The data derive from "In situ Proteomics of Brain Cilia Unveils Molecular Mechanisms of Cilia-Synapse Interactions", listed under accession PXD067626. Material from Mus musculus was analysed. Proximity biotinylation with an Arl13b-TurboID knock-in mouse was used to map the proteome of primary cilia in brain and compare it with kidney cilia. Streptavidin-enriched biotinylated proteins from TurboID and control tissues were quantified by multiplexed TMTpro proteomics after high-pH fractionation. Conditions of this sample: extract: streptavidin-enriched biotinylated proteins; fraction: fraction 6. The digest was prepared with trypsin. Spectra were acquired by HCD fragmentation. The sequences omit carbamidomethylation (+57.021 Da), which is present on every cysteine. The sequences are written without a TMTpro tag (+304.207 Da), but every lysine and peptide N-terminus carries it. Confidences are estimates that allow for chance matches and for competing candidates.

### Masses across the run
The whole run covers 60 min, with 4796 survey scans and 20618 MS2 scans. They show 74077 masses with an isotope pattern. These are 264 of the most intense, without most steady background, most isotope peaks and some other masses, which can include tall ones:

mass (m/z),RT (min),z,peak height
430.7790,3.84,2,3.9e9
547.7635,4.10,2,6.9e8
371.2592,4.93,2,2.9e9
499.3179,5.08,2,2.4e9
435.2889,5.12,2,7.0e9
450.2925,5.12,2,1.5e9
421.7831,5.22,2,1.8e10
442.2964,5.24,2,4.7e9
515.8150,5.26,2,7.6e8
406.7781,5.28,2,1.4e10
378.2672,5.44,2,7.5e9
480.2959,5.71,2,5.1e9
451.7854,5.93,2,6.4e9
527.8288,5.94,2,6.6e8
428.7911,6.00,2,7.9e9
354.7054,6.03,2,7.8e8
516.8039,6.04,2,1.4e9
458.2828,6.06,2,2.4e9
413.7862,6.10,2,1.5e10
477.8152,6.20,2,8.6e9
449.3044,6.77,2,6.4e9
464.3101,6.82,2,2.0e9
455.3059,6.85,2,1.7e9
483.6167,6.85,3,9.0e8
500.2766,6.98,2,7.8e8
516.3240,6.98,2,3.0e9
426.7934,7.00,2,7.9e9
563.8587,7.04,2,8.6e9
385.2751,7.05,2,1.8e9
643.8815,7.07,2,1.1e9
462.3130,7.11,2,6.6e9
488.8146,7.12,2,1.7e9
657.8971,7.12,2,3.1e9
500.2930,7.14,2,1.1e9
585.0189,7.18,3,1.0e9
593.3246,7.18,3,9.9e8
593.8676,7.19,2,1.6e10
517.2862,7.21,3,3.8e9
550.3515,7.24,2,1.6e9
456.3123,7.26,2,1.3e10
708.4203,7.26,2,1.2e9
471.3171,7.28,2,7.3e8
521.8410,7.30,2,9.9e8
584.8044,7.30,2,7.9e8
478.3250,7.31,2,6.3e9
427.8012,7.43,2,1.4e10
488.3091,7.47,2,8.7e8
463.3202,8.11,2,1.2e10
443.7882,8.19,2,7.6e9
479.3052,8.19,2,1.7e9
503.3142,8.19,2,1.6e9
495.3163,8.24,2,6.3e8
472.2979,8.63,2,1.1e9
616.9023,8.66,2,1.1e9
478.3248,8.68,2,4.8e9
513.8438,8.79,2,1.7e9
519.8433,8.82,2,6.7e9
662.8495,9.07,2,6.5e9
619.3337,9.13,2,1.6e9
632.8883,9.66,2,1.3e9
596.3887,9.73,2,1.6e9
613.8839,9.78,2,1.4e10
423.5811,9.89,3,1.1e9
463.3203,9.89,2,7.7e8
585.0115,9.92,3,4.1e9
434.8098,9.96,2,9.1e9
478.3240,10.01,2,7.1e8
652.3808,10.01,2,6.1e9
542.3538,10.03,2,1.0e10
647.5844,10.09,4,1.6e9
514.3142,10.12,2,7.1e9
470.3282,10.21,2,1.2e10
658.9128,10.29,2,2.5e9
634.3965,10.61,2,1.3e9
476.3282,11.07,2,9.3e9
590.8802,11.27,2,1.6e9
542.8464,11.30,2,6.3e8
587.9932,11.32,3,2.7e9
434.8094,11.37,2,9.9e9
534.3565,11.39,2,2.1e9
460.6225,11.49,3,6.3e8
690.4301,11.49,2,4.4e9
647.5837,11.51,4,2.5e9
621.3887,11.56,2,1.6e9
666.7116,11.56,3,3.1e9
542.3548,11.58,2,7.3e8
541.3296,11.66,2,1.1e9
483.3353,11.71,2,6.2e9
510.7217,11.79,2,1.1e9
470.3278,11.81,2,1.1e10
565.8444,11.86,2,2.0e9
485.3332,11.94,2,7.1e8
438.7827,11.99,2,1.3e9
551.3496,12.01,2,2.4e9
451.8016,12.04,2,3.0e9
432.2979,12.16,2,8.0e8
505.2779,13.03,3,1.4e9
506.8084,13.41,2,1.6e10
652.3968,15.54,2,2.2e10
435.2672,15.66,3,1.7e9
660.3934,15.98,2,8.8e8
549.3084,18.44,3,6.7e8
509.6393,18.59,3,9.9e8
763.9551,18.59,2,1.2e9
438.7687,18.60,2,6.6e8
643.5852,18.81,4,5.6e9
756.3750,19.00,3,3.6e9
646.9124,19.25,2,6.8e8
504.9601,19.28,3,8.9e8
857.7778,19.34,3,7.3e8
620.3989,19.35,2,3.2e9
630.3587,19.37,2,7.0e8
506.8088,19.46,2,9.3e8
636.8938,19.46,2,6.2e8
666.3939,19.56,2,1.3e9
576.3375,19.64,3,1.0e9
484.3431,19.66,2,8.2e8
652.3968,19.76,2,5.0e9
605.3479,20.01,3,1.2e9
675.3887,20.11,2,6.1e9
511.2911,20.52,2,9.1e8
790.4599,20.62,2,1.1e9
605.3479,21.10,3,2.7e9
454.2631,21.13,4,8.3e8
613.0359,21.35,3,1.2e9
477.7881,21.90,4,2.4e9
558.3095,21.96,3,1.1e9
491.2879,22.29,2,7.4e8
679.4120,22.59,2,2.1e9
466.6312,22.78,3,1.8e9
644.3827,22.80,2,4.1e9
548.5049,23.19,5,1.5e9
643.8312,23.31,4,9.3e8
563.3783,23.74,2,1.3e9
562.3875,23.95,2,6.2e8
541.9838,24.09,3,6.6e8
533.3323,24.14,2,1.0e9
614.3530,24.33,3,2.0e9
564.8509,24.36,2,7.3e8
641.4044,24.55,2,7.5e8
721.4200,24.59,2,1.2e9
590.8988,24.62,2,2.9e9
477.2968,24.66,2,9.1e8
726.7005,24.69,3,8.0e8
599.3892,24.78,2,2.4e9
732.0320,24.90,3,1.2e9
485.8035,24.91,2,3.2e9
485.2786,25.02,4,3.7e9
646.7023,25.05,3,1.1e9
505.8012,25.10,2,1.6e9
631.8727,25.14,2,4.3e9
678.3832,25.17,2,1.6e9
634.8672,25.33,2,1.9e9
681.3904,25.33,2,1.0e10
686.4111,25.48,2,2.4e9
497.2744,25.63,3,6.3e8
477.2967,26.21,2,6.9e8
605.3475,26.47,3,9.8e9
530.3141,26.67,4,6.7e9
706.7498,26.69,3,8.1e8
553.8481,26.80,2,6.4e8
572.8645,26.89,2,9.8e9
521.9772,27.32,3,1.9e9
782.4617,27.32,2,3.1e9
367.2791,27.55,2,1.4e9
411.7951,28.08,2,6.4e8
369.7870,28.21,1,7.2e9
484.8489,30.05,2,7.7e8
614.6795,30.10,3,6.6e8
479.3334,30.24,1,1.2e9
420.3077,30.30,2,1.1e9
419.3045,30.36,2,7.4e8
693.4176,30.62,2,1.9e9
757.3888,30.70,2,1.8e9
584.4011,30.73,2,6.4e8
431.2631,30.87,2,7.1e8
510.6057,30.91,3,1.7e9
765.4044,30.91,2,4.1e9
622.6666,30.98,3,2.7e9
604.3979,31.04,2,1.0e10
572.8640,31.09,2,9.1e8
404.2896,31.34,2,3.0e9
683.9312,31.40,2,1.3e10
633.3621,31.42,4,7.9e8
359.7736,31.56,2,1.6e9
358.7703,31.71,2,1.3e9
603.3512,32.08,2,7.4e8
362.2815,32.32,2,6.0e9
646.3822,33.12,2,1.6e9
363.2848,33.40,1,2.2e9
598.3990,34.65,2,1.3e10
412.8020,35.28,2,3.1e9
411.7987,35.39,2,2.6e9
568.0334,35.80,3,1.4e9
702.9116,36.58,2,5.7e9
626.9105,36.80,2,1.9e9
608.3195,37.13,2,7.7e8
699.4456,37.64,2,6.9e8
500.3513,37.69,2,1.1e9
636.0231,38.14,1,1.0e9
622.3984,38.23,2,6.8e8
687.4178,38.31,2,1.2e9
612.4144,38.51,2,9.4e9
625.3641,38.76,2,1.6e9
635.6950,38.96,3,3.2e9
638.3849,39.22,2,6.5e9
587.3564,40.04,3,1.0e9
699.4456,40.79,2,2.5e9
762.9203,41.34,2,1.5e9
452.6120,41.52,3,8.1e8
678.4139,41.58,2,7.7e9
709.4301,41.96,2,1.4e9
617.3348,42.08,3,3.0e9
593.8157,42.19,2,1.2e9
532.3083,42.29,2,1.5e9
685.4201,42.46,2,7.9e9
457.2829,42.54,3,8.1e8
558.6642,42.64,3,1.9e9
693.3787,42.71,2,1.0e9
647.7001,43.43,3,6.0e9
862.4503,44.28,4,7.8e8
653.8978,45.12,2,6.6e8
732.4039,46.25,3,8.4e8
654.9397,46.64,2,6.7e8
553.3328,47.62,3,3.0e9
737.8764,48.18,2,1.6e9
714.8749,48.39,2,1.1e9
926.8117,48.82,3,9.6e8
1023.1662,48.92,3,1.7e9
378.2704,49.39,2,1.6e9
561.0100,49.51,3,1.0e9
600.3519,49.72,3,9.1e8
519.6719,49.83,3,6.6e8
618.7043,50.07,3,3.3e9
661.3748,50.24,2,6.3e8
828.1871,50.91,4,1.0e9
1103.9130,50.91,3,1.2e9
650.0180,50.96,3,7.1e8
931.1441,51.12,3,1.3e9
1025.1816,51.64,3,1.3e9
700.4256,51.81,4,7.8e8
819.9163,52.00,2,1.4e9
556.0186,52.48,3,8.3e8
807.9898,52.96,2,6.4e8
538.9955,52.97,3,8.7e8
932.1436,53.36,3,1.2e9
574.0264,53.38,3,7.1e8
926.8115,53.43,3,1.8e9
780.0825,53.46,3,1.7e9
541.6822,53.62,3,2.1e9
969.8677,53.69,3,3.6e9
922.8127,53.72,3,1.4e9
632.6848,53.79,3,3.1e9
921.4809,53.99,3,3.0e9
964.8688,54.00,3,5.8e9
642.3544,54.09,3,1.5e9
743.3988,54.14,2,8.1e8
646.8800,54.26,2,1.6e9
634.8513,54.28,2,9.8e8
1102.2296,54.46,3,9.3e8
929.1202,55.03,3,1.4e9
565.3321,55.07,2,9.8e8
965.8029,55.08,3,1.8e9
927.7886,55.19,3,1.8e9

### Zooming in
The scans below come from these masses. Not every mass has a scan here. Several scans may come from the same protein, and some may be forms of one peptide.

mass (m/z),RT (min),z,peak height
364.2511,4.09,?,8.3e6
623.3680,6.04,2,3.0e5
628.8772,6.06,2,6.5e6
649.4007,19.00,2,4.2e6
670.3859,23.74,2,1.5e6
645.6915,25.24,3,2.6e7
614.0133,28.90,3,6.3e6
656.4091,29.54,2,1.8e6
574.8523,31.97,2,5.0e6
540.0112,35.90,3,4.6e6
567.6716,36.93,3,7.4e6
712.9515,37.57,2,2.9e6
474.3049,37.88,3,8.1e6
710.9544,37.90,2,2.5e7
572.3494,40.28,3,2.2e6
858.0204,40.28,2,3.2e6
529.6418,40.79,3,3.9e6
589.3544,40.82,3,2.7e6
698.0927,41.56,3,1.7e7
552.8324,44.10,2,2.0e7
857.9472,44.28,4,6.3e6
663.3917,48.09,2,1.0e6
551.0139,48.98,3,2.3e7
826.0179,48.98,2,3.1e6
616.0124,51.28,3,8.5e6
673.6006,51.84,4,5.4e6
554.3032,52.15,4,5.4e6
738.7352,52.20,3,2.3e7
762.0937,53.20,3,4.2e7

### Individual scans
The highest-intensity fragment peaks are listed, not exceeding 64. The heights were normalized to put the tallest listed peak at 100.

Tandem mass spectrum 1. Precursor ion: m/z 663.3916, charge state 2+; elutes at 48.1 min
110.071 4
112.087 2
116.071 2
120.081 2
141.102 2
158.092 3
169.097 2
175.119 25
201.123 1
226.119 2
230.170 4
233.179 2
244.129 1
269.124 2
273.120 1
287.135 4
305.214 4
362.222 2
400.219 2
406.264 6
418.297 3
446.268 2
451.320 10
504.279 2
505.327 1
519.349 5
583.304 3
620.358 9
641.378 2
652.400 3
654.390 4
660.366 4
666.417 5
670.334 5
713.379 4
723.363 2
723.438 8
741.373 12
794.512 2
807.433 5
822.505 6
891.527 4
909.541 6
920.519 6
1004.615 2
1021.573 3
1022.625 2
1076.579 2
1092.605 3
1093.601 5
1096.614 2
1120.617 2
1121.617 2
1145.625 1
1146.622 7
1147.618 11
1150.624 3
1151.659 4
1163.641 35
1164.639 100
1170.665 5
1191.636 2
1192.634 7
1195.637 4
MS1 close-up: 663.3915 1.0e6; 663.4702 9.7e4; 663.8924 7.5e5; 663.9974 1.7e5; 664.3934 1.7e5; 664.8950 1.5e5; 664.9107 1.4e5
Best hit: TIFGVSLER, probability 99%
Protein: Arylamine N-acetyltransferase 2 (Nat2, P50295)
Peak identities: 175.119 is y1 | 504.279 is y4 | 660.366 is y6 | 807.433 is y7 | 920.519 is y8 | 406.264 is b1 | 519.349 is b2 | 666.417 is b3 | 723.438 is b4 | 822.505 is b5 | 909.541 is b6 | 1022.625 is b7 | 1151.659 is b8 | 158.092 is y1-NH3 | 287.135 is y2-NH3 | 400.219 is y3-NH3 | 244.129 is y4-NH3 2+ | 891.527 is b6-H2O | 1004.615 is b7-H2O | 794.512 is a5 | 654.390 is p-H2O 2+ | 112.087 is imm(R-NH3) | 120.081 is imm(F) | 305.214 is whole tag

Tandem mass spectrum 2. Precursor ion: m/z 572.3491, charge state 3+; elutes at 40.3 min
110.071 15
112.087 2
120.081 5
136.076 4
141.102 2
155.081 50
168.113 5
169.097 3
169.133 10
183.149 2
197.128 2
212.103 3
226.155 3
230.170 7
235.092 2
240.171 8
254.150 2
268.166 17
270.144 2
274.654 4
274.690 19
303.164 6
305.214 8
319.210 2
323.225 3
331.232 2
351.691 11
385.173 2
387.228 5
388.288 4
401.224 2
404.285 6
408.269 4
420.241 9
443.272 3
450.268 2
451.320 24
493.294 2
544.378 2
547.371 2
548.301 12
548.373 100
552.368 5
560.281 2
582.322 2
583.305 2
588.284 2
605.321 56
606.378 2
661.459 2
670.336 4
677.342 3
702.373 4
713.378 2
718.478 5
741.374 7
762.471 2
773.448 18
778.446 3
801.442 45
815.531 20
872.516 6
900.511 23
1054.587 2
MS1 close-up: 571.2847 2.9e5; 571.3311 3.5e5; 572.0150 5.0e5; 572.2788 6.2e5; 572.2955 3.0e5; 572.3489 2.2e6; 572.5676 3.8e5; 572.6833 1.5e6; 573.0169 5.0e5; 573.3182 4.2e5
Best hit: DQGPVVPGLPK, probability 99%
Protein: Microtubule-associated protein 6 (Map6, Q7TSJ2)
Peak identities: 451.320 is y1 | 548.373 is y2 | 274.690 is y2 2+ | 661.459 is y3 | 331.232 is y3 2+ | 718.478 is y4 | 815.531 is y5 | 408.269 is y5 2+ | 420.241 is b1 | 548.301 is b2 | 605.321 is b3 | 702.373 is b4 | 801.442 is b5 | 900.511 is b6 | 1054.587 is b8 | 773.448 is a5 | 872.516 is a6 | 155.081 is int(GP) | 169.133 is int(PV-CO) | 197.128 is int(PV) | 254.150 is int(GPV) | 268.166 is int(PGL) | 450.268 is int(PVVPG) | 305.214 is whole tag

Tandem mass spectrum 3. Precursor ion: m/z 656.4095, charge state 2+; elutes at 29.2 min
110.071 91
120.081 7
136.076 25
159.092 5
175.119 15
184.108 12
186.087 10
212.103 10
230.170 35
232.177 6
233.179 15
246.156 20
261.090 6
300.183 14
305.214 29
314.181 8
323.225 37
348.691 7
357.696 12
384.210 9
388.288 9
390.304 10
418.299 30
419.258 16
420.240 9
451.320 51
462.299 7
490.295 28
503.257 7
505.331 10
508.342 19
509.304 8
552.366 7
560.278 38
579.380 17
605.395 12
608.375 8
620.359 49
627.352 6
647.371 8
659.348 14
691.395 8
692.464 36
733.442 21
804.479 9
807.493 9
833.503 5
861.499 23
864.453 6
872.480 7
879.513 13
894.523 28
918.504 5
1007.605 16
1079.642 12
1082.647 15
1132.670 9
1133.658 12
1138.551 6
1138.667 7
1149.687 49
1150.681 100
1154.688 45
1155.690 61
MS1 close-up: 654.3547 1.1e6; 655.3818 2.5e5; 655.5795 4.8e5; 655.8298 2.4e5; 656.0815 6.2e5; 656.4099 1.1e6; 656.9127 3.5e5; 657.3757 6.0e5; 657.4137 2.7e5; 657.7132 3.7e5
Best hit: ISDLAGK, probability 99%
Protein: MICOS complex subunit Mic60 (Immt, Q8CAQ8)
Peak identities: 451.320 is y1 | 508.342 is y2 | 579.380 is y3 | 692.464 is y4 | 807.493 is y5 | 894.523 is y6 | 418.299 is b1 | 505.331 is b2 | 620.359 is b3 | 733.442 is b4 | 804.479 is b5 | 861.499 is b6 | 390.304 is a1 | 833.503 is a6 | 305.214 is whole tag

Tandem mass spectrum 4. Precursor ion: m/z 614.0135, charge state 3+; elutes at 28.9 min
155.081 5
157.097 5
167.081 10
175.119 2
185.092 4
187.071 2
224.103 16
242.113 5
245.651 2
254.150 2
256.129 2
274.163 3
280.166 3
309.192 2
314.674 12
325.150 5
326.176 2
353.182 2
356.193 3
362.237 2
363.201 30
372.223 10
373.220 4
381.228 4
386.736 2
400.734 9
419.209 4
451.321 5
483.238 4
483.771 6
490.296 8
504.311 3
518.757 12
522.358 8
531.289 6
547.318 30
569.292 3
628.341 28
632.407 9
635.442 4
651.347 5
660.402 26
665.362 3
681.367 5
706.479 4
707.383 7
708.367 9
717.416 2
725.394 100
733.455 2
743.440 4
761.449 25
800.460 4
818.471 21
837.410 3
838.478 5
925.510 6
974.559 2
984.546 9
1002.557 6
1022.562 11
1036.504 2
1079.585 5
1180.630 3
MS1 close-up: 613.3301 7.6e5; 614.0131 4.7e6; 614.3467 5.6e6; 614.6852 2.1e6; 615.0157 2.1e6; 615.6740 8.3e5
Best hit: GQGLTGPSLPPGTPTR, probability 99%
Protein: Peroxisomal bifunctional enzyme (Ehhadh, Q9DBM2)
Peak identities: 175.119 is y1 | 373.220 is y3 | 531.289 is y5 | 628.341 is y6 | 314.674 is y6 2+ | 725.394 is y7 | 363.201 is y7 2+ | 838.478 is y8 | 925.510 is y9 | 1022.562 is y10 | 1079.585 is y11 | 1180.630 is y12 | 362.237 is b1 | 490.296 is b2 | 547.318 is b3 | 660.402 is b4 | 761.449 is b5 | 818.471 is b6 | 1002.557 is b8 | 356.193 is y3-NH3 | 707.383 is y7-H2O | 708.367 is y7-NH3 | 743.440 is b5-H2O | 800.460 is b6-H2O | 984.546 is b8-H2O | 632.407 is a4 | 733.455 is a5 | 974.559 is a8 | 155.081 is int(GP) | 157.097 is int(PS-CO) | 167.081 is int(PS-H2O) | 185.092 is int(PS) | 224.103 is int(GPS-H2O) | 242.113 is int(GPS) | 256.129 is int(TGP) | 353.182 is int(PPGT)

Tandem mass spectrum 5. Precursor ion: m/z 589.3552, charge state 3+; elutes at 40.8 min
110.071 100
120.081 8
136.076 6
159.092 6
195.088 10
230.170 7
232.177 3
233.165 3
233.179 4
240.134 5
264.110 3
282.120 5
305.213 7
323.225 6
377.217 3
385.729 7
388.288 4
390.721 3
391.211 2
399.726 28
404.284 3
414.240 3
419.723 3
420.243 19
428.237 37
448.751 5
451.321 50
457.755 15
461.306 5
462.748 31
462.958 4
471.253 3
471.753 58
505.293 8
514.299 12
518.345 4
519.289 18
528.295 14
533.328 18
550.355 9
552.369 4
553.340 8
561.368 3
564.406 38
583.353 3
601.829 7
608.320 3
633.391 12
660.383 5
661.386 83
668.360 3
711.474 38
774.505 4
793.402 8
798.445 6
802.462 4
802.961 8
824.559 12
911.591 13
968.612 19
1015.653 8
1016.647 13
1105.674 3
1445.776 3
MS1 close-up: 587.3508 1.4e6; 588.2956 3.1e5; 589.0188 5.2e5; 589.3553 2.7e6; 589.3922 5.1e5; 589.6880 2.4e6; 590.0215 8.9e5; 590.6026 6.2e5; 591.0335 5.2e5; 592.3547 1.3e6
Best hit: DLQHGSLFLK, probability 99%
Protein: L-lactate dehydrogenase A chain (Ldha, P06151)
Peak identities: 451.321 is y1 | 564.406 is y2 | 711.474 is y3 | 824.559 is y4 | 911.591 is y5 | 968.612 is y6 | 1105.674 is y7 | 553.340 is y7 2+ | 420.243 is b1 | 533.328 is b2 | 661.386 is b3 | 798.445 is b4 | 399.726 is b4 2+ | 428.237 is b5 2+ | 471.753 is b6 2+ | 528.295 is b7 2+ | 601.829 is b8 2+ | 390.721 is b4-H2O 2+ | 391.211 is b4-NH3 2+ | 419.723 is b5-NH3 2+ | 462.748 is b6-H2O 2+ | 519.289 is b7-H2O 2+ | 633.391 is a3 | 583.353 is p-H2O 3+ | 195.088 is int(HG) | 264.110 is int(HGS-H2O) | 282.120 is int(HGS) | 110.071 is imm(H) | 120.081 is imm(F) | 305.213 is whole tag

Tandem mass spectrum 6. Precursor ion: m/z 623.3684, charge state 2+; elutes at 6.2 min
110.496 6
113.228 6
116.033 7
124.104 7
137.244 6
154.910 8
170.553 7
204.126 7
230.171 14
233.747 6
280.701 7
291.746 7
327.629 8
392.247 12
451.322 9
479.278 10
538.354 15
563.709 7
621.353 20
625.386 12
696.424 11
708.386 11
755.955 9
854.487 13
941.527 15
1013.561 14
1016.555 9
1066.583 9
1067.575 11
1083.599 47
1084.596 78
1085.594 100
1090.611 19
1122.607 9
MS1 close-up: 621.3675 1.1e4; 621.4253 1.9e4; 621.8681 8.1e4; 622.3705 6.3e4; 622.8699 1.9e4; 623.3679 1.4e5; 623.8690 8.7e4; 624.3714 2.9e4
Best hit: SSAASSK, probability 99%
Protein: Elongation factor Ts, mitochondrial (Tsfm, Q9CZR8)
Peak identities: 451.322 is y1 | 538.354 is y2 | 625.386 is y3 | 696.424 is y4 | 854.487 is y6 | 392.247 is b1 | 479.278 is b2 | 621.353 is b4 | 708.386 is b5

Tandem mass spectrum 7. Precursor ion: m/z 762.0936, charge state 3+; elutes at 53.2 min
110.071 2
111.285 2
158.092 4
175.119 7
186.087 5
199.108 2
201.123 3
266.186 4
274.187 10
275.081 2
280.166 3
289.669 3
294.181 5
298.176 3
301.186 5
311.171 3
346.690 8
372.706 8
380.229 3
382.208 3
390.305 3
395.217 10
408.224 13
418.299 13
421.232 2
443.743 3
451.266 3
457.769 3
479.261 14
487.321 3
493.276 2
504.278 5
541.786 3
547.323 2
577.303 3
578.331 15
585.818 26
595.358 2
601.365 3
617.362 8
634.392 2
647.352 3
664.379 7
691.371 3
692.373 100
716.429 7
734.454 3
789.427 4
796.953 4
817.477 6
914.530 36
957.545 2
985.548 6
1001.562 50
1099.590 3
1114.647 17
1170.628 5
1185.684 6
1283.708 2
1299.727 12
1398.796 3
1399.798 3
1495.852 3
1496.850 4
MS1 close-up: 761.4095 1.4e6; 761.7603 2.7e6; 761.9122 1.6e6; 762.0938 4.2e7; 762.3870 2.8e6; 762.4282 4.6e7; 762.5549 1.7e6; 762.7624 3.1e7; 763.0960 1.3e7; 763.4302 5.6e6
Best hit: LCNPPVNAISPTVITEVR, probability 99%
Protein: Peroxisomal bifunctional enzyme (Ehhadh, Q9DBM2)
Peak identities: 175.119 is y1 | 274.187 is y2 | 504.278 is y4 | 617.362 is y5 | 716.429 is y6 | 817.477 is y7 | 914.530 is y8 | 457.769 is y8 2+ | 1001.562 is y9 | 1114.647 is y10 | 1185.684 is y11 | 1299.727 is y12 | 1398.796 is y13 | 1495.852 is y14 | 796.953 is y15 2+ | 418.299 is b1 | 578.331 is b2 | 692.373 is b3 | 789.427 is b4 | 985.548 is b6 | 1099.590 is b7 | 1170.628 is b8 | 1283.708 is b9 | 158.092 is y1-NH3 | 390.305 is a1 | 664.379 is a3 | 957.545 is a6 | 186.087 is int(NA) | 199.108 is int(PT) | 201.123 is int(IS) | 275.081 is int(CN) | 280.166 is int(ISP-H2O) | 294.181 is int(PPV) | 298.176 is int(ISP) | 311.171 is int(PVN) | 382.208 is int(PVNA) | 408.224 is int(NPPV) | 479.261 is int(PPVNA) | 1399.798 is y13 13C | 1496.850 is y14 13C

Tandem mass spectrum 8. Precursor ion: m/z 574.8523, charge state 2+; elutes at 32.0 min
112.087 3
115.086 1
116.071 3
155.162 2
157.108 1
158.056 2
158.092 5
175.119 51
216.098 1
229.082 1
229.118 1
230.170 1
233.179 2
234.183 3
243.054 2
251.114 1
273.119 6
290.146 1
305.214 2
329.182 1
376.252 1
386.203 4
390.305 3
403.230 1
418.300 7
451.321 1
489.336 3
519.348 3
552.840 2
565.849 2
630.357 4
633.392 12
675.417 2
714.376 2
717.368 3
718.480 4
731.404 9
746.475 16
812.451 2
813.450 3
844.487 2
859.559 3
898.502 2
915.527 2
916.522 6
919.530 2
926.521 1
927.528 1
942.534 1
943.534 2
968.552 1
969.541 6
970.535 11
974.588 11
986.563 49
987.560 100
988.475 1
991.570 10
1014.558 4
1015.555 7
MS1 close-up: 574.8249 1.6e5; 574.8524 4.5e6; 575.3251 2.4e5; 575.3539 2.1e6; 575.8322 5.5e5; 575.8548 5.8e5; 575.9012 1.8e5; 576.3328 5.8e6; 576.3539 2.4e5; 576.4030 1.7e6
Best hit: LTGGLLDR, probability 99%
Protein: Ankyrin-3 (Ank3, G5E8K5)
Peak identities: 175.119 is y1 | 290.146 is y2 | 403.230 is y3 | 630.357 is y6 | 731.404 is y7 | 418.300 is b1 | 519.348 is b2 | 633.392 is b4 | 746.475 is b5 | 859.559 is b6 | 974.588 is b7 | 157.108 is y1-H2O | 158.092 is y1-NH3 | 273.119 is y2-NH3 | 386.203 is y3-NH3 | 714.376 is y7-NH3 | 390.305 is a1 | 718.480 is a5 | 565.849 is p-H2O 2+ | 216.098 is int(TGG) | 329.182 is int(TGGL) | 112.087 is imm(R-NH3) | 305.214 is whole tag

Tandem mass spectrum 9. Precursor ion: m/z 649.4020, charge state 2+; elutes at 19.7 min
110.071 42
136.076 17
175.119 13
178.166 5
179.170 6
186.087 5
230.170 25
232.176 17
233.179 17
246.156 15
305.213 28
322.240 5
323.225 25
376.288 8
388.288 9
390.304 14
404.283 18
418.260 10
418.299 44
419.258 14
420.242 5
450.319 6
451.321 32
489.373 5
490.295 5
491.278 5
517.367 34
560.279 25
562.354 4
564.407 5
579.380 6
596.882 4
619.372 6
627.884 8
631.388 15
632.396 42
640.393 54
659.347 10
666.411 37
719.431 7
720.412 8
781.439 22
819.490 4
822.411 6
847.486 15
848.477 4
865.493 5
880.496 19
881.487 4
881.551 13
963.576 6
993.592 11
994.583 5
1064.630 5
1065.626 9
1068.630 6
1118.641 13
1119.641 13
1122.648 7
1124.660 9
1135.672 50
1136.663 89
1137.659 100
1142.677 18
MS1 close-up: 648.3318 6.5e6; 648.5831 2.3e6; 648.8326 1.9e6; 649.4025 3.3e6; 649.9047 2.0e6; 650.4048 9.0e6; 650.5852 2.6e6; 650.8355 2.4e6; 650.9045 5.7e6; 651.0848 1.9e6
Best hit: LVDSAGK, probability 95%
Protein: Phosphatidylinositol-3-phosphatase SAC1 (Sacm1l, Q9EP69)
Peak identities: 451.321 is y1 | 579.380 is y3 | 666.411 is y4 | 781.439 is y5 | 418.299 is b1 | 517.367 is b2 | 632.396 is b3 | 719.431 is b4 | 847.486 is b6 | 562.354 is y3-NH3 | 390.304 is a1 | 489.373 is a2 | 819.490 is a6 | 640.393 is p-H2O 2+ | 305.213 is whole tag

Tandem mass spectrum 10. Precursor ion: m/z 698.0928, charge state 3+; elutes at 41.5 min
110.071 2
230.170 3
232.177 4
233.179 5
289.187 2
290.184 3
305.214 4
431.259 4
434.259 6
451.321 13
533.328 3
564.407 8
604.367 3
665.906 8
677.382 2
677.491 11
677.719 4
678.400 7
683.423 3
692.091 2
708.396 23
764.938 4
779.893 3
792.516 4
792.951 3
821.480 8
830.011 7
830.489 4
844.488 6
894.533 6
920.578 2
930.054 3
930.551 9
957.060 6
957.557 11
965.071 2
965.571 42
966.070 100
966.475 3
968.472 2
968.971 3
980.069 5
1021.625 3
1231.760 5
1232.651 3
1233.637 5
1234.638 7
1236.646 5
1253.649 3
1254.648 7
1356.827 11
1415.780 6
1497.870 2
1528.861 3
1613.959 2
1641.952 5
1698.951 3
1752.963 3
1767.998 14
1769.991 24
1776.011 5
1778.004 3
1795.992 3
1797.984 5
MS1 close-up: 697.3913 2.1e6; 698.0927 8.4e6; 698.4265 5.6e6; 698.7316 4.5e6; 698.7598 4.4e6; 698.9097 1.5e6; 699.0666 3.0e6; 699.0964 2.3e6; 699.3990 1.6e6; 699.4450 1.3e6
Best hit: EVATRPLTQDLLK, probability 99%
Protein: Villin-1 (Vil1, Q62468)
Peak identities: 451.321 is y1 | 564.407 is y2 | 677.491 is y3 | 792.516 is y4 | 920.578 is y5 | 1021.625 is y6 | 1231.760 is y8 | 830.011 is y12 2+ | 434.259 is b1 | 533.328 is b2 | 604.367 is b3 | 431.259 is b5 2+ | 1415.780 is b10 | 708.396 is b10 2+ | 1528.861 is b11 | 764.938 is b11 2+ | 1641.952 is b12 | 821.480 is b12 2+ | 844.488 is b5-NH3 | 1613.959 is a12 | 692.091 is p-H2O 3+ | 305.214 is whole tag

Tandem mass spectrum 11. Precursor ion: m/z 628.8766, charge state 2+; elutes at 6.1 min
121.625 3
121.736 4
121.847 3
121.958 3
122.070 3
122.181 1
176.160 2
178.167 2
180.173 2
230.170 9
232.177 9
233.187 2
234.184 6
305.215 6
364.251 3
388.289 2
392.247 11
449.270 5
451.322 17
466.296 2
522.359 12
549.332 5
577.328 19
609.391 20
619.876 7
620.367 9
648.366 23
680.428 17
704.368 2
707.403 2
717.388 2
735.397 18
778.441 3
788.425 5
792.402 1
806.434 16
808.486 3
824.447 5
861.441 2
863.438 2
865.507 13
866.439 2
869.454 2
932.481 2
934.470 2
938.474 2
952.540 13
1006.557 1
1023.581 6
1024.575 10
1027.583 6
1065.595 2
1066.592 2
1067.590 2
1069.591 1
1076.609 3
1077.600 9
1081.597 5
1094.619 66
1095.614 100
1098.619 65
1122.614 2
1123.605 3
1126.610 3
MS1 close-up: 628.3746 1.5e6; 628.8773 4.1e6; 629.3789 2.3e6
Best hit: SGQASAK, probability 99%
Protein: Peroxisomal bifunctional enzyme (Ehhadh, Q9DBM2)
Peak identities: 451.322 is y1 | 522.359 is y2 | 609.391 is y3 | 680.428 is y4 | 808.486 is y5 | 865.507 is y6 | 392.247 is b1 | 449.270 is b2 | 577.328 is b3 | 648.366 is b4 | 735.397 is b5 | 806.434 is b6 | 717.388 is b5-H2O | 788.425 is b6-H2O | 364.251 is a1 | 549.332 is a3 | 707.403 is a5 | 778.441 is a6 | 619.876 is p-H2O 2+ | 620.367 is p-NH3 2+ | 305.215 is whole tag

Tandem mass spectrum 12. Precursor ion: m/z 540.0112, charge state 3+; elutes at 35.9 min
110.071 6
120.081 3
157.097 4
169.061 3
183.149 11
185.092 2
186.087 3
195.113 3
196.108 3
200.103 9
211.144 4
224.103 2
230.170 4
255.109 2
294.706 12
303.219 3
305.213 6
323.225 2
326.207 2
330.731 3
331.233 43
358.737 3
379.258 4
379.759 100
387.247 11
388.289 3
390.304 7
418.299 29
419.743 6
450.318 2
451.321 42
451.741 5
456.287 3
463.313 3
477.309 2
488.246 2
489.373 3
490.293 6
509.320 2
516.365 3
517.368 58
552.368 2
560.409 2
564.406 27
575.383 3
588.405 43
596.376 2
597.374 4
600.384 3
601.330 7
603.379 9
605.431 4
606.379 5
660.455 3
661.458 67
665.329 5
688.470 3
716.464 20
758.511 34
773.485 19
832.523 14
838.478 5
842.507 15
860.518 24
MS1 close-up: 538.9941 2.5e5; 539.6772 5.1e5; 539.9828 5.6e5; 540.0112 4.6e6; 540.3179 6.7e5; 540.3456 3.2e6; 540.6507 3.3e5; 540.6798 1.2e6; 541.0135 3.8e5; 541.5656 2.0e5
Best hit: LVAQGSPPLK, probability 99%
Protein: Peroxisomal bifunctional enzyme (Ehhadh, Q9DBM2)
Peak identities: 451.321 is y1 | 564.406 is y2 | 661.458 is y3 | 331.233 is y3 2+ | 758.511 is y4 | 379.759 is y4 2+ | 418.299 is b1 | 517.368 is b2 | 588.405 is b3 | 716.464 is b4 | 773.485 is b5 | 860.518 is b6 | 842.507 is b6-H2O | 390.304 is a1 | 489.373 is a2 | 560.409 is a3 | 688.470 is a4 | 832.523 is a6 | 157.097 is int(SP-CO) | 183.149 is int(PL-CO) | 185.092 is int(SP) | 186.087 is int(QG) | 195.113 is int(PP) | 200.103 is int(AQ) | 211.144 is int(PL) | 305.213 is whole tag

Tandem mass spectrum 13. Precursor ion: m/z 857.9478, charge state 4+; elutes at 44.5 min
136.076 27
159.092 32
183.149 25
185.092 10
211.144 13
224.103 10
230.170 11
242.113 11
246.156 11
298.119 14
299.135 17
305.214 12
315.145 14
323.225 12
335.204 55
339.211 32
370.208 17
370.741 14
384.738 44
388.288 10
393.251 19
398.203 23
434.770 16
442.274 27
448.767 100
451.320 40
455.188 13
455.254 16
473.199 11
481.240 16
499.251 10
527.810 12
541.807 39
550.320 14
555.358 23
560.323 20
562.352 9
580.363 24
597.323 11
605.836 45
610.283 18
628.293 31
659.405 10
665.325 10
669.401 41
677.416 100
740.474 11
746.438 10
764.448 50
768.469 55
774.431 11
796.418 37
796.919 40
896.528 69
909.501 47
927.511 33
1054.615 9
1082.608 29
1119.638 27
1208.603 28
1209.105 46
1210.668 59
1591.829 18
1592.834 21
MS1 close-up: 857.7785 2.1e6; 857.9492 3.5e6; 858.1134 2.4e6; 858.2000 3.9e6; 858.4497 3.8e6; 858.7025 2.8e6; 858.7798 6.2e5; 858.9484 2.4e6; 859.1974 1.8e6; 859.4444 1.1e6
Best hit: HLSEVALQTALSCSSRHYAGRSFQ[Deamidated]IFR at M+2, probability 20% / HLSEVALQ[Deamidated]TALSCSSRHYAGRSFQIFR at M+2, probability 20%
Protein: FRY like transcription coactivator (Fryl, F8VQ05), if the peptide is right
Peak identities (top candidate): 442.274 is b1 | 555.358 is b2 | 1054.615 is b7 | 527.810 is b7 2+ | 1208.603 is b19 2+ | 136.076 is imm(Y) | 305.214 is whole tag | 1209.105 is b19 2+ 13C

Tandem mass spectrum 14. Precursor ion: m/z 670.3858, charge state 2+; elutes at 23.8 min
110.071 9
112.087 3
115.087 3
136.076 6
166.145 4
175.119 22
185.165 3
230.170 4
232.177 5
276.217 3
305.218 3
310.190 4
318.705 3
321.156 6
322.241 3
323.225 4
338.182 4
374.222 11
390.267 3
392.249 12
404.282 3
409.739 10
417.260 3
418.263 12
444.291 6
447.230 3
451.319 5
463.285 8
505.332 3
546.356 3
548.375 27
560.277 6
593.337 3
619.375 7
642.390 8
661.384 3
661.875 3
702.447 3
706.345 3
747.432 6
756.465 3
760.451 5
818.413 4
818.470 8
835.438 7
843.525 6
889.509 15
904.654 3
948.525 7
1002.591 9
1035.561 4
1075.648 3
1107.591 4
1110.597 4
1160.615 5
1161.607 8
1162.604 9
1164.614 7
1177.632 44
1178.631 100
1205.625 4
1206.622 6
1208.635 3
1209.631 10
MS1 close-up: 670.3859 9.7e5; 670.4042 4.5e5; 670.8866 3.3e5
Best hit: SLNQAALYR, probability 99%
Protein: Peroxisomal multifunctional enzyme type 2 (Hsd17b4, P51660)
Peak identities: 175.119 is y1 | 338.182 is y2 | 593.337 is y5 | 835.438 is y7 | 948.525 is y8 | 392.249 is b1 | 505.332 is b2 | 619.375 is b3 | 747.432 is b4 | 818.470 is b5 | 889.509 is b6 | 1002.591 is b7 | 321.156 is y2-NH3 | 818.413 is y7-NH3 | 661.384 is p-H2O 2+ | 661.875 is p-NH3 2+ | 112.087 is imm(R-NH3) | 136.076 is imm(Y)

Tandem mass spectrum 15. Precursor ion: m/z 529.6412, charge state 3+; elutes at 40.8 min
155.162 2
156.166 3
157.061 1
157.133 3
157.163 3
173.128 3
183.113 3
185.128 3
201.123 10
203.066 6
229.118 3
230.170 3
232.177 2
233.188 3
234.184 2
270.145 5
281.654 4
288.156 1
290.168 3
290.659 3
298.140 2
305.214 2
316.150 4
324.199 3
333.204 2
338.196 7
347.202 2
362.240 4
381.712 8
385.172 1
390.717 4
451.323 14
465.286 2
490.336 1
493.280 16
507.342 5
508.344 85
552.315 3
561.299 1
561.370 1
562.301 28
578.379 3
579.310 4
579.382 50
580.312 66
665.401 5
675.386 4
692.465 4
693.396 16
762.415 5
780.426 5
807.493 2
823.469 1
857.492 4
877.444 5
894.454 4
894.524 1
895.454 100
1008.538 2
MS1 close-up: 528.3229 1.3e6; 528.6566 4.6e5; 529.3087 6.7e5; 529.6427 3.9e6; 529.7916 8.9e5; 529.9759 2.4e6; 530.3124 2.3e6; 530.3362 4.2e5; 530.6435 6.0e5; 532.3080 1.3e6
Against scan 3, the neutral mass is about 275.10 Da heavier. Shared peaks include scan 3's y1, y2, y3, y4, y5 and y6. Moved by the same mass: that scan's b1 to 693.396 (b4 here), b2 to 780.426 (b5 here), b3 to 895.454 (b6 here), b4 to 1008.538 (b7 here).
Best hit: GMSISDLAGK, probability 99%
Protein: MICOS complex subunit Mic60 (Immt, Q8CAQ8)
Peak identities: 451.323 is y1 | 508.344 is y2 | 579.382 is y3 | 692.465 is y4 | 807.493 is y5 | 894.524 is y6 | 362.240 is b1 | 493.280 is b2 | 580.312 is b3 | 693.396 is b4 | 780.426 is b5 | 895.454 is b6 | 1008.538 is b7 | 490.336 is y2-H2O | 561.370 is y3-H2O | 562.301 is b3-H2O | 675.386 is b4-H2O | 762.415 is b5-H2O | 877.444 is b6-H2O | 465.286 is a2 | 552.315 is a3 | 665.401 is a4 | 157.133 is int(LA-CO) | 173.128 is int(SI-CO) | 183.113 is int(SI-H2O) | 185.128 is int(LA) | 201.123 is int(SI) | 203.066 is int(SD) | 229.118 is int(DL) | 270.145 is int(SIS-H2O) | 288.156 is int(SIS) | 298.140 is int(ISD-H2O) | 316.150 is int(ISD) | 305.214 is whole tag

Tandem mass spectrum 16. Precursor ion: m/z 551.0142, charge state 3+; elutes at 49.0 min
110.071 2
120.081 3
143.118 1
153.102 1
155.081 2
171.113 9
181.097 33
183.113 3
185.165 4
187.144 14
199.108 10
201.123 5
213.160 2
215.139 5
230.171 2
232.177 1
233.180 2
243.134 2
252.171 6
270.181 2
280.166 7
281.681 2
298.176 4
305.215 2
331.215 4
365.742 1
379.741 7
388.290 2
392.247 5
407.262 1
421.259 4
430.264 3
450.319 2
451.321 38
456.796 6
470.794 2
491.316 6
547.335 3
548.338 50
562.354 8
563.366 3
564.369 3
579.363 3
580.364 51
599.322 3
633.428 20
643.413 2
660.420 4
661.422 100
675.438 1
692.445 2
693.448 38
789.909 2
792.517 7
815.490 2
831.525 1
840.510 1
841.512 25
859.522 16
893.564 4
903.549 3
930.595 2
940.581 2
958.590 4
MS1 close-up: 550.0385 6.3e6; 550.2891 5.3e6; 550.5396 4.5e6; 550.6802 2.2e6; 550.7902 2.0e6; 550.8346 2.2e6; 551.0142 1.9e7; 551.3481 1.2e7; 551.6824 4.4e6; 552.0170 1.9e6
Best hit: SVGLPTVLEK, probability 99%
Protein: Peroxisomal bifunctional enzyme (Ehhadh, Q9DBM2)
Peak identities: 451.321 is y1 | 580.364 is y2 | 693.448 is y3 | 792.517 is y4 | 893.564 is y5 | 392.247 is b1 | 491.316 is b2 | 548.338 is b3 | 661.422 is b4 | 859.522 is b6 | 958.590 is b7 | 562.354 is y2-H2O | 281.681 is y2-H2O 2+ | 675.438 is y3-H2O | 643.413 is b4-H2O | 841.512 is b6-H2O | 940.581 is b7-H2O | 633.428 is a4 | 831.525 is a6 | 930.595 is a7 | 143.118 is int(GL-CO) | 171.113 is int(GL) | 181.097 is int(PT-H2O) | 183.113 is int(TV-H2O) | 185.165 is int(VL-CO) | 199.108 is int(PT) | 201.123 is int(TV) | 213.160 is int(VL) | 215.139 is int(LE-CO) | 243.134 is int(LE) | 270.181 is int(VGL) | 280.166 is int(PTV-H2O) | 298.176 is int(PTV) | 305.215 is whole tag

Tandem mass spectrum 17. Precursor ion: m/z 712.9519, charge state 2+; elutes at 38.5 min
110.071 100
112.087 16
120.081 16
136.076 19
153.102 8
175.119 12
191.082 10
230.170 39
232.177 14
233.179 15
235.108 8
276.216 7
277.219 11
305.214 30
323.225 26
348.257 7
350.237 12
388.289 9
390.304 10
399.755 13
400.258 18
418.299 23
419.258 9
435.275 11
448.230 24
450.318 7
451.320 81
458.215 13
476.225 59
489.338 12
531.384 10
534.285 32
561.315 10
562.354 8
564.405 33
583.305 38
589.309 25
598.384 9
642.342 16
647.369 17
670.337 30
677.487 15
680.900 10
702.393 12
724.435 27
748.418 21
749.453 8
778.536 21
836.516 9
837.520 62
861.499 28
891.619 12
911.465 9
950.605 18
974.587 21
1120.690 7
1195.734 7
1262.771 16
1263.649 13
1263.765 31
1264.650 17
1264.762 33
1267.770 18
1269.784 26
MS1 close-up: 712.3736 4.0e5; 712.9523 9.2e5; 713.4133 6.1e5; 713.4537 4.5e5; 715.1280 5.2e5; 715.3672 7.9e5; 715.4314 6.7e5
Best hit: NDITLLK, probability 50% / NDLTLLK, probability 50%
Protein: Chymotrypsinogen B (Ctrb1, Q9CR35)
Peak identities (top candidate): 451.320 is y1 | 564.405 is y2 | 677.487 is y3 | 778.536 is y4 | 891.619 is y5 | 419.258 is b1 | 534.285 is b2 | 647.369 is b3 | 748.418 is b4 | 861.499 is b5 | 974.587 is b6 | 305.214 is whole tag

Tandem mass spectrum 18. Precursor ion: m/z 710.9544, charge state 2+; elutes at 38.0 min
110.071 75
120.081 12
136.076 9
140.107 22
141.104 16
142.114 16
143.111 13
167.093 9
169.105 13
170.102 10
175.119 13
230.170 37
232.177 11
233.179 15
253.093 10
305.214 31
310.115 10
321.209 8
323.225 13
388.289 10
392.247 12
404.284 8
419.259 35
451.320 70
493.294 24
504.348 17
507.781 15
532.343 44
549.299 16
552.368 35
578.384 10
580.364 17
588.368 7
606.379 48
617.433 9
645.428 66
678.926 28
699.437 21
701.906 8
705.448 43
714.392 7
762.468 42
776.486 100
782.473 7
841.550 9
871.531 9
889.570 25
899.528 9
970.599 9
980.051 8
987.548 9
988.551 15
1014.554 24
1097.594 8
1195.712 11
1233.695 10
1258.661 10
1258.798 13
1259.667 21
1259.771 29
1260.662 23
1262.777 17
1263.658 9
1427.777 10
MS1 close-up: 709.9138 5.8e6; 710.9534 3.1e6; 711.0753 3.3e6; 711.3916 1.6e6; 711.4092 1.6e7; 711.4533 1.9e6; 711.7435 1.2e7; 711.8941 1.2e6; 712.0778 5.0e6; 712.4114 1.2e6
Best hit: NILPVEK, probability 85%
Protein: Acyl-coenzyme A amino acid N-acyltransferase 1 (Acnat1, A2AKK5) (or a close relative)
Peak identities: 451.320 is y1 | 580.364 is y2 | 776.486 is y4 | 889.570 is y5 | 419.259 is b1 | 532.343 is b2 | 645.428 is b3 | 841.550 is b5 | 970.599 is b6 | 504.348 is a2 | 617.433 is a3 | 305.214 is whole tag

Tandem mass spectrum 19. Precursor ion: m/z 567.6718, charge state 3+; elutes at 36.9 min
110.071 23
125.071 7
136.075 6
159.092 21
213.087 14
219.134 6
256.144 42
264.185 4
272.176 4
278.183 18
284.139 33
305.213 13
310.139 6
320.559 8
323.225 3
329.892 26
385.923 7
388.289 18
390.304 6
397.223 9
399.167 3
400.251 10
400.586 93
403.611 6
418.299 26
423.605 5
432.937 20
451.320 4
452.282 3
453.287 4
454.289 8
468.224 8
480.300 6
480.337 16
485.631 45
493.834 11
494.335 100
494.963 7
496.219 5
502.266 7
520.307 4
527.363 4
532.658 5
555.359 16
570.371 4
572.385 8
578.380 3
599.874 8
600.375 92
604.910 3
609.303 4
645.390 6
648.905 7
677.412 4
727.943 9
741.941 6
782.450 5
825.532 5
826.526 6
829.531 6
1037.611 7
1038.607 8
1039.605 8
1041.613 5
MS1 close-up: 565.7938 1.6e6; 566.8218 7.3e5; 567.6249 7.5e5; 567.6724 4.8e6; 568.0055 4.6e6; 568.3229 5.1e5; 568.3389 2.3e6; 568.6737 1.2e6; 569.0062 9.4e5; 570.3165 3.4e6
Best hit: IHKPDPWLS, probability 95%
Protein: Peroxisomal bifunctional enzyme (Ehhadh, Q9DBM2)
Peak identities: 219.134 is y2 | 502.266 is y4 | 418.299 is b1 | 555.359 is b2 | 278.183 is b2 2+ | 494.335 is b3 2+ | 600.375 is b5 2+ | 648.905 is b6 2+ | 741.941 is b7 2+ | 390.304 is a1 | 527.363 is a2 | 310.139 is int(PDP) | 397.223 is int(PWL) | 399.167 is int(DPW) | 496.219 is int(PDPW) | 609.303 is int(PDPWL) | 645.390 is int(KPD) | 782.450 is int(HKPD) | 110.071 is imm(H) | 159.092 is imm(W) | 305.213 is whole tag

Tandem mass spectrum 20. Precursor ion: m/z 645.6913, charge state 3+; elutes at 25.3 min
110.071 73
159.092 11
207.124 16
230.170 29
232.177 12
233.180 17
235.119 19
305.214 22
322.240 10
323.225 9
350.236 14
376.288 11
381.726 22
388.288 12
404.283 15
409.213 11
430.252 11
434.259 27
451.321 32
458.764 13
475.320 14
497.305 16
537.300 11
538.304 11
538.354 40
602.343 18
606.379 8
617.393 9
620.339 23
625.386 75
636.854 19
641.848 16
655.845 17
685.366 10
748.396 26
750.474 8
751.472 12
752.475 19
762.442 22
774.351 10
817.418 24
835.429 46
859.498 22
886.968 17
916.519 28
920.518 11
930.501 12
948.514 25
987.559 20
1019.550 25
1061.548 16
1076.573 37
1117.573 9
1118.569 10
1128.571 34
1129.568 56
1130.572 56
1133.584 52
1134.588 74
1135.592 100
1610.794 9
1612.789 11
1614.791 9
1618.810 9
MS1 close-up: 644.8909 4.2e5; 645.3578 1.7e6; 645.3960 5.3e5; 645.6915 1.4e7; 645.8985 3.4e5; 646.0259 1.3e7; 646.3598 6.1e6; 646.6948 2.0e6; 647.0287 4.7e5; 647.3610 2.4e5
Best hit: EWQSLAGPHSSK, probability 99%
Protein: Peroxisomal bifunctional enzyme (Ehhadh, Q9DBM2)
Peak identities: 451.321 is y1 | 538.354 is y2 | 625.386 is y3 | 762.442 is y4 | 381.726 is y4 2+ | 859.498 is y5 | 430.252 is y5 2+ | 916.519 is y6 | 458.764 is y6 2+ | 987.559 is y7 | 434.259 is b1 | 620.339 is b2 | 748.396 is b3 | 835.429 is b4 | 948.514 is b5 | 1019.550 is b6 | 1076.573 is b7 | 655.845 is b9 2+ | 817.418 is b4-H2O | 930.501 is b5-H2O | 920.518 is a5 | 207.124 is int(PH-CO) | 235.119 is int(PH) | 110.071 is imm(H) | 159.092 is imm(W) | 305.214 is whole tag

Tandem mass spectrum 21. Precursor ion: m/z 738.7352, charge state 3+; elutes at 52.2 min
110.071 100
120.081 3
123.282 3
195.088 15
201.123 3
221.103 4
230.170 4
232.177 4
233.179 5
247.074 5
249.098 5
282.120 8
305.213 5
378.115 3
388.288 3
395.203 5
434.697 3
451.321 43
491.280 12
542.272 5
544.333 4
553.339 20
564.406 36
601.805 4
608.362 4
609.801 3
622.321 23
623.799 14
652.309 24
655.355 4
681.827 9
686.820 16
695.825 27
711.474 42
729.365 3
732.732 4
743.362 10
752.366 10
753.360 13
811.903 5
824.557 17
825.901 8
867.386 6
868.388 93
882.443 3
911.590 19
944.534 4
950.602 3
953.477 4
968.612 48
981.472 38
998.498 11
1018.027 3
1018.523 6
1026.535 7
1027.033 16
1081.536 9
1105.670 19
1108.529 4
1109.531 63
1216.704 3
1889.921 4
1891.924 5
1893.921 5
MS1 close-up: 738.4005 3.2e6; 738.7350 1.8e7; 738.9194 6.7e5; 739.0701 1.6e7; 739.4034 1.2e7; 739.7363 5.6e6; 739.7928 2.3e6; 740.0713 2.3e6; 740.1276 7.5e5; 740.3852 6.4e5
Relative to scan 5, this peptide measures about 448.14 Da heavier. Recurring here: scan 5's y1, y2, y3, y4, y5, y6, y7 and y7 2+. Shifted by that mass, divided by the ion's charge: that scan's b1 to 868.388 (b5 here), b2 to 981.472 (b6 here), b3 to 1109.531 (b7 here), b4 2+ to 623.799 (b8 2+ here), b5 2+ to 652.309 (b9 2+ here).
Best hit: GEMMDLQHGSLFLK, probability 99%
Protein: L-lactate dehydrogenase A chain (Ldha, P06151)
Peak identities: 451.321 is y1 | 564.406 is y2 | 711.474 is y3 | 824.557 is y4 | 911.590 is y5 | 968.612 is y6 | 1105.670 is y7 | 553.339 is y7 2+ | 491.280 is b2 | 622.321 is b3 | 753.360 is b4 | 868.388 is b5 | 981.472 is b6 | 1109.531 is b7 | 623.799 is b8 2+ | 652.309 is b9 2+ | 695.825 is b10 2+ | 752.366 is b11 2+ | 825.901 is b12 2+ | 882.443 is b13 2+ | 950.602 is y6-H2O | 544.333 is y7-H2O 2+ | 1216.704 is y8-NH3 | 608.362 is y8-H2O 2+ | 686.820 is b10-H2O 2+ | 743.362 is b11-H2O 2+ | 953.477 is a6 | 1081.536 is a7 | 732.732 is p-H2O 3+ | 195.088 is int(HG) | 201.123 is int(SL) | 247.074 is int(MD) | 282.120 is int(HGS) | 378.115 is int(MMD) | 395.203 is int(HGSL) | 110.071 is imm(H) | 120.081 is imm(F) | 305.213 is whole tag

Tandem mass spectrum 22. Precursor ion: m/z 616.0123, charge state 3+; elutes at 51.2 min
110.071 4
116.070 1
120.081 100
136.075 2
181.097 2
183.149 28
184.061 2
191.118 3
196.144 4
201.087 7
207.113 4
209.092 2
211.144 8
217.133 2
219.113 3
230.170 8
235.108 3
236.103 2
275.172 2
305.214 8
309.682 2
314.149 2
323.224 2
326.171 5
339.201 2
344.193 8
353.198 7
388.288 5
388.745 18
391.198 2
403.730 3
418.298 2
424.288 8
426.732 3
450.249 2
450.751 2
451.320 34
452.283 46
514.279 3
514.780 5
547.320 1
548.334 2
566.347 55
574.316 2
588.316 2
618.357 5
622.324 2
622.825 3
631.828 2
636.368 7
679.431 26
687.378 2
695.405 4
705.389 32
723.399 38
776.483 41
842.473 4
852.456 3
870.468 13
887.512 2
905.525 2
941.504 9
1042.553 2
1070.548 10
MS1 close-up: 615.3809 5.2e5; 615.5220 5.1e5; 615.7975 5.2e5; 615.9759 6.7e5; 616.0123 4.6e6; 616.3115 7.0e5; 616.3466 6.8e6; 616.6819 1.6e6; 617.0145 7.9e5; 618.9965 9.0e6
Best hit: FPSSFAEPLDK, probability 99%
Protein: Microtubule-associated protein 2 (Map2, P20357)
Peak identities: 451.320 is y1 | 566.347 is y2 | 679.431 is y3 | 776.483 is y4 | 388.745 is y4 2+ | 905.525 is y5 | 452.283 is b1 | 636.368 is b3 | 723.399 is b4 | 870.468 is b5 | 941.504 is b6 | 1070.548 is b7 | 548.334 is y2-H2O | 887.512 is y5-H2O | 618.357 is b3-H2O | 705.389 is b4-H2O | 852.456 is b5-H2O | 424.288 is a1 | 695.405 is a4 | 842.473 is a5 | 1042.553 is a7 | 183.149 is int(PL-CO) | 191.118 is int(FA-CO) | 201.087 is int(AE) | 207.113 is int(SF-CO) | 211.144 is int(PL) | 219.113 is int(FA) | 235.108 is int(SF) | 326.171 is int(PLD) | 120.081 is imm(F) | 305.214 is whole tag

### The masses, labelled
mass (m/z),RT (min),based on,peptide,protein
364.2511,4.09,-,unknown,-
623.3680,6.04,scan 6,SSAASSK,Tsfm
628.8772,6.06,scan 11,SGQASAK,Ehhadh
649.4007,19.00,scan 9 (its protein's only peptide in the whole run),LVDSAGK,Sacm1l (rests on one peptide)
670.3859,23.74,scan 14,SLNQAALYR,Hsd17b4
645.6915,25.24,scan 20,EWQSLAGPHSSK,Ehhadh
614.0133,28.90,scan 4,GQGLTGPSLPPGTPTR,Ehhadh
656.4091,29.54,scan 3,ISDLAGK,Immt
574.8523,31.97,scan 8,LTGGLLDR,Ank3
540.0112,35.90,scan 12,LVAQGSPPLK,Ehhadh
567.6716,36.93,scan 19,IHKPDPWLS,Ehhadh
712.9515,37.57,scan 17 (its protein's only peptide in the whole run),NDITLLK (I or L uncertain),Ctrb1 (rests on one peptide)
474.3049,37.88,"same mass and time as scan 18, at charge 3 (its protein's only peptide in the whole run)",NILPVEK,Acnat1 (or a close relative) (rests on one peptide)
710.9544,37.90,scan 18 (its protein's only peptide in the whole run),NILPVEK,Acnat1 (or a close relative) (rests on one peptide)
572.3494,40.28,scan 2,DQGPVVPGLPK,Map6
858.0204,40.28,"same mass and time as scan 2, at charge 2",DQGPVVPGLPK,Map6
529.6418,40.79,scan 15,GMSISDLAGK,Immt
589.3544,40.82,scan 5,DLQHGSLFLK,Ldha
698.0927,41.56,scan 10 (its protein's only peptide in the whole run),EVATRPLTQDLLK,Vil1 (rests on one peptide)
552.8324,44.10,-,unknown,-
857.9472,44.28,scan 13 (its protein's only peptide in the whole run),HLSEVALQTALSCSSRHYAGRSFQ[Deamidated]IFR at M+2 (only a guess),"Fryl, if the peptide is right (rests on one peptide)"
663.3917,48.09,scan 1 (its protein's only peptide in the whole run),TIFGVSLER,Nat2 (rests on one peptide)
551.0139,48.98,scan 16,SVGLPTVLEK,Ehhadh
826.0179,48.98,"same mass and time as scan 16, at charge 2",SVGLPTVLEK,Ehhadh
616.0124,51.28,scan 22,FPSSFAEPLDK,Map2
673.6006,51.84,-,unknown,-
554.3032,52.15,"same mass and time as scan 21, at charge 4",GEMMDLQHGSLFLK,Ldha
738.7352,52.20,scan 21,GEMMDLQHGSLFLK,Ldha
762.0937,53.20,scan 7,LCNPPVNAISPTVITEVR,Ehhadh

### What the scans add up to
- Scans 3 and 15: 2 peptides of MICOS complex subunit Mic60 (Immt, Q8CAQ8). These scans cover residues 385-394 of its 757 residues.
- Scans 4, 7, 11, 12, 16, 19 and 20: 7 peptides of Peroxisomal bifunctional enzyme (Ehhadh, Q9DBM2). These scans cover residues 16-33, 349-355, 531-546, 584-592, 664-673 and 696-717 of its 718 residues.
- Scans 5 and 21: 2 peptides of L-lactate dehydrogenase A chain (Ldha, P06151). These scans cover residues 60-73 of its 332 residues.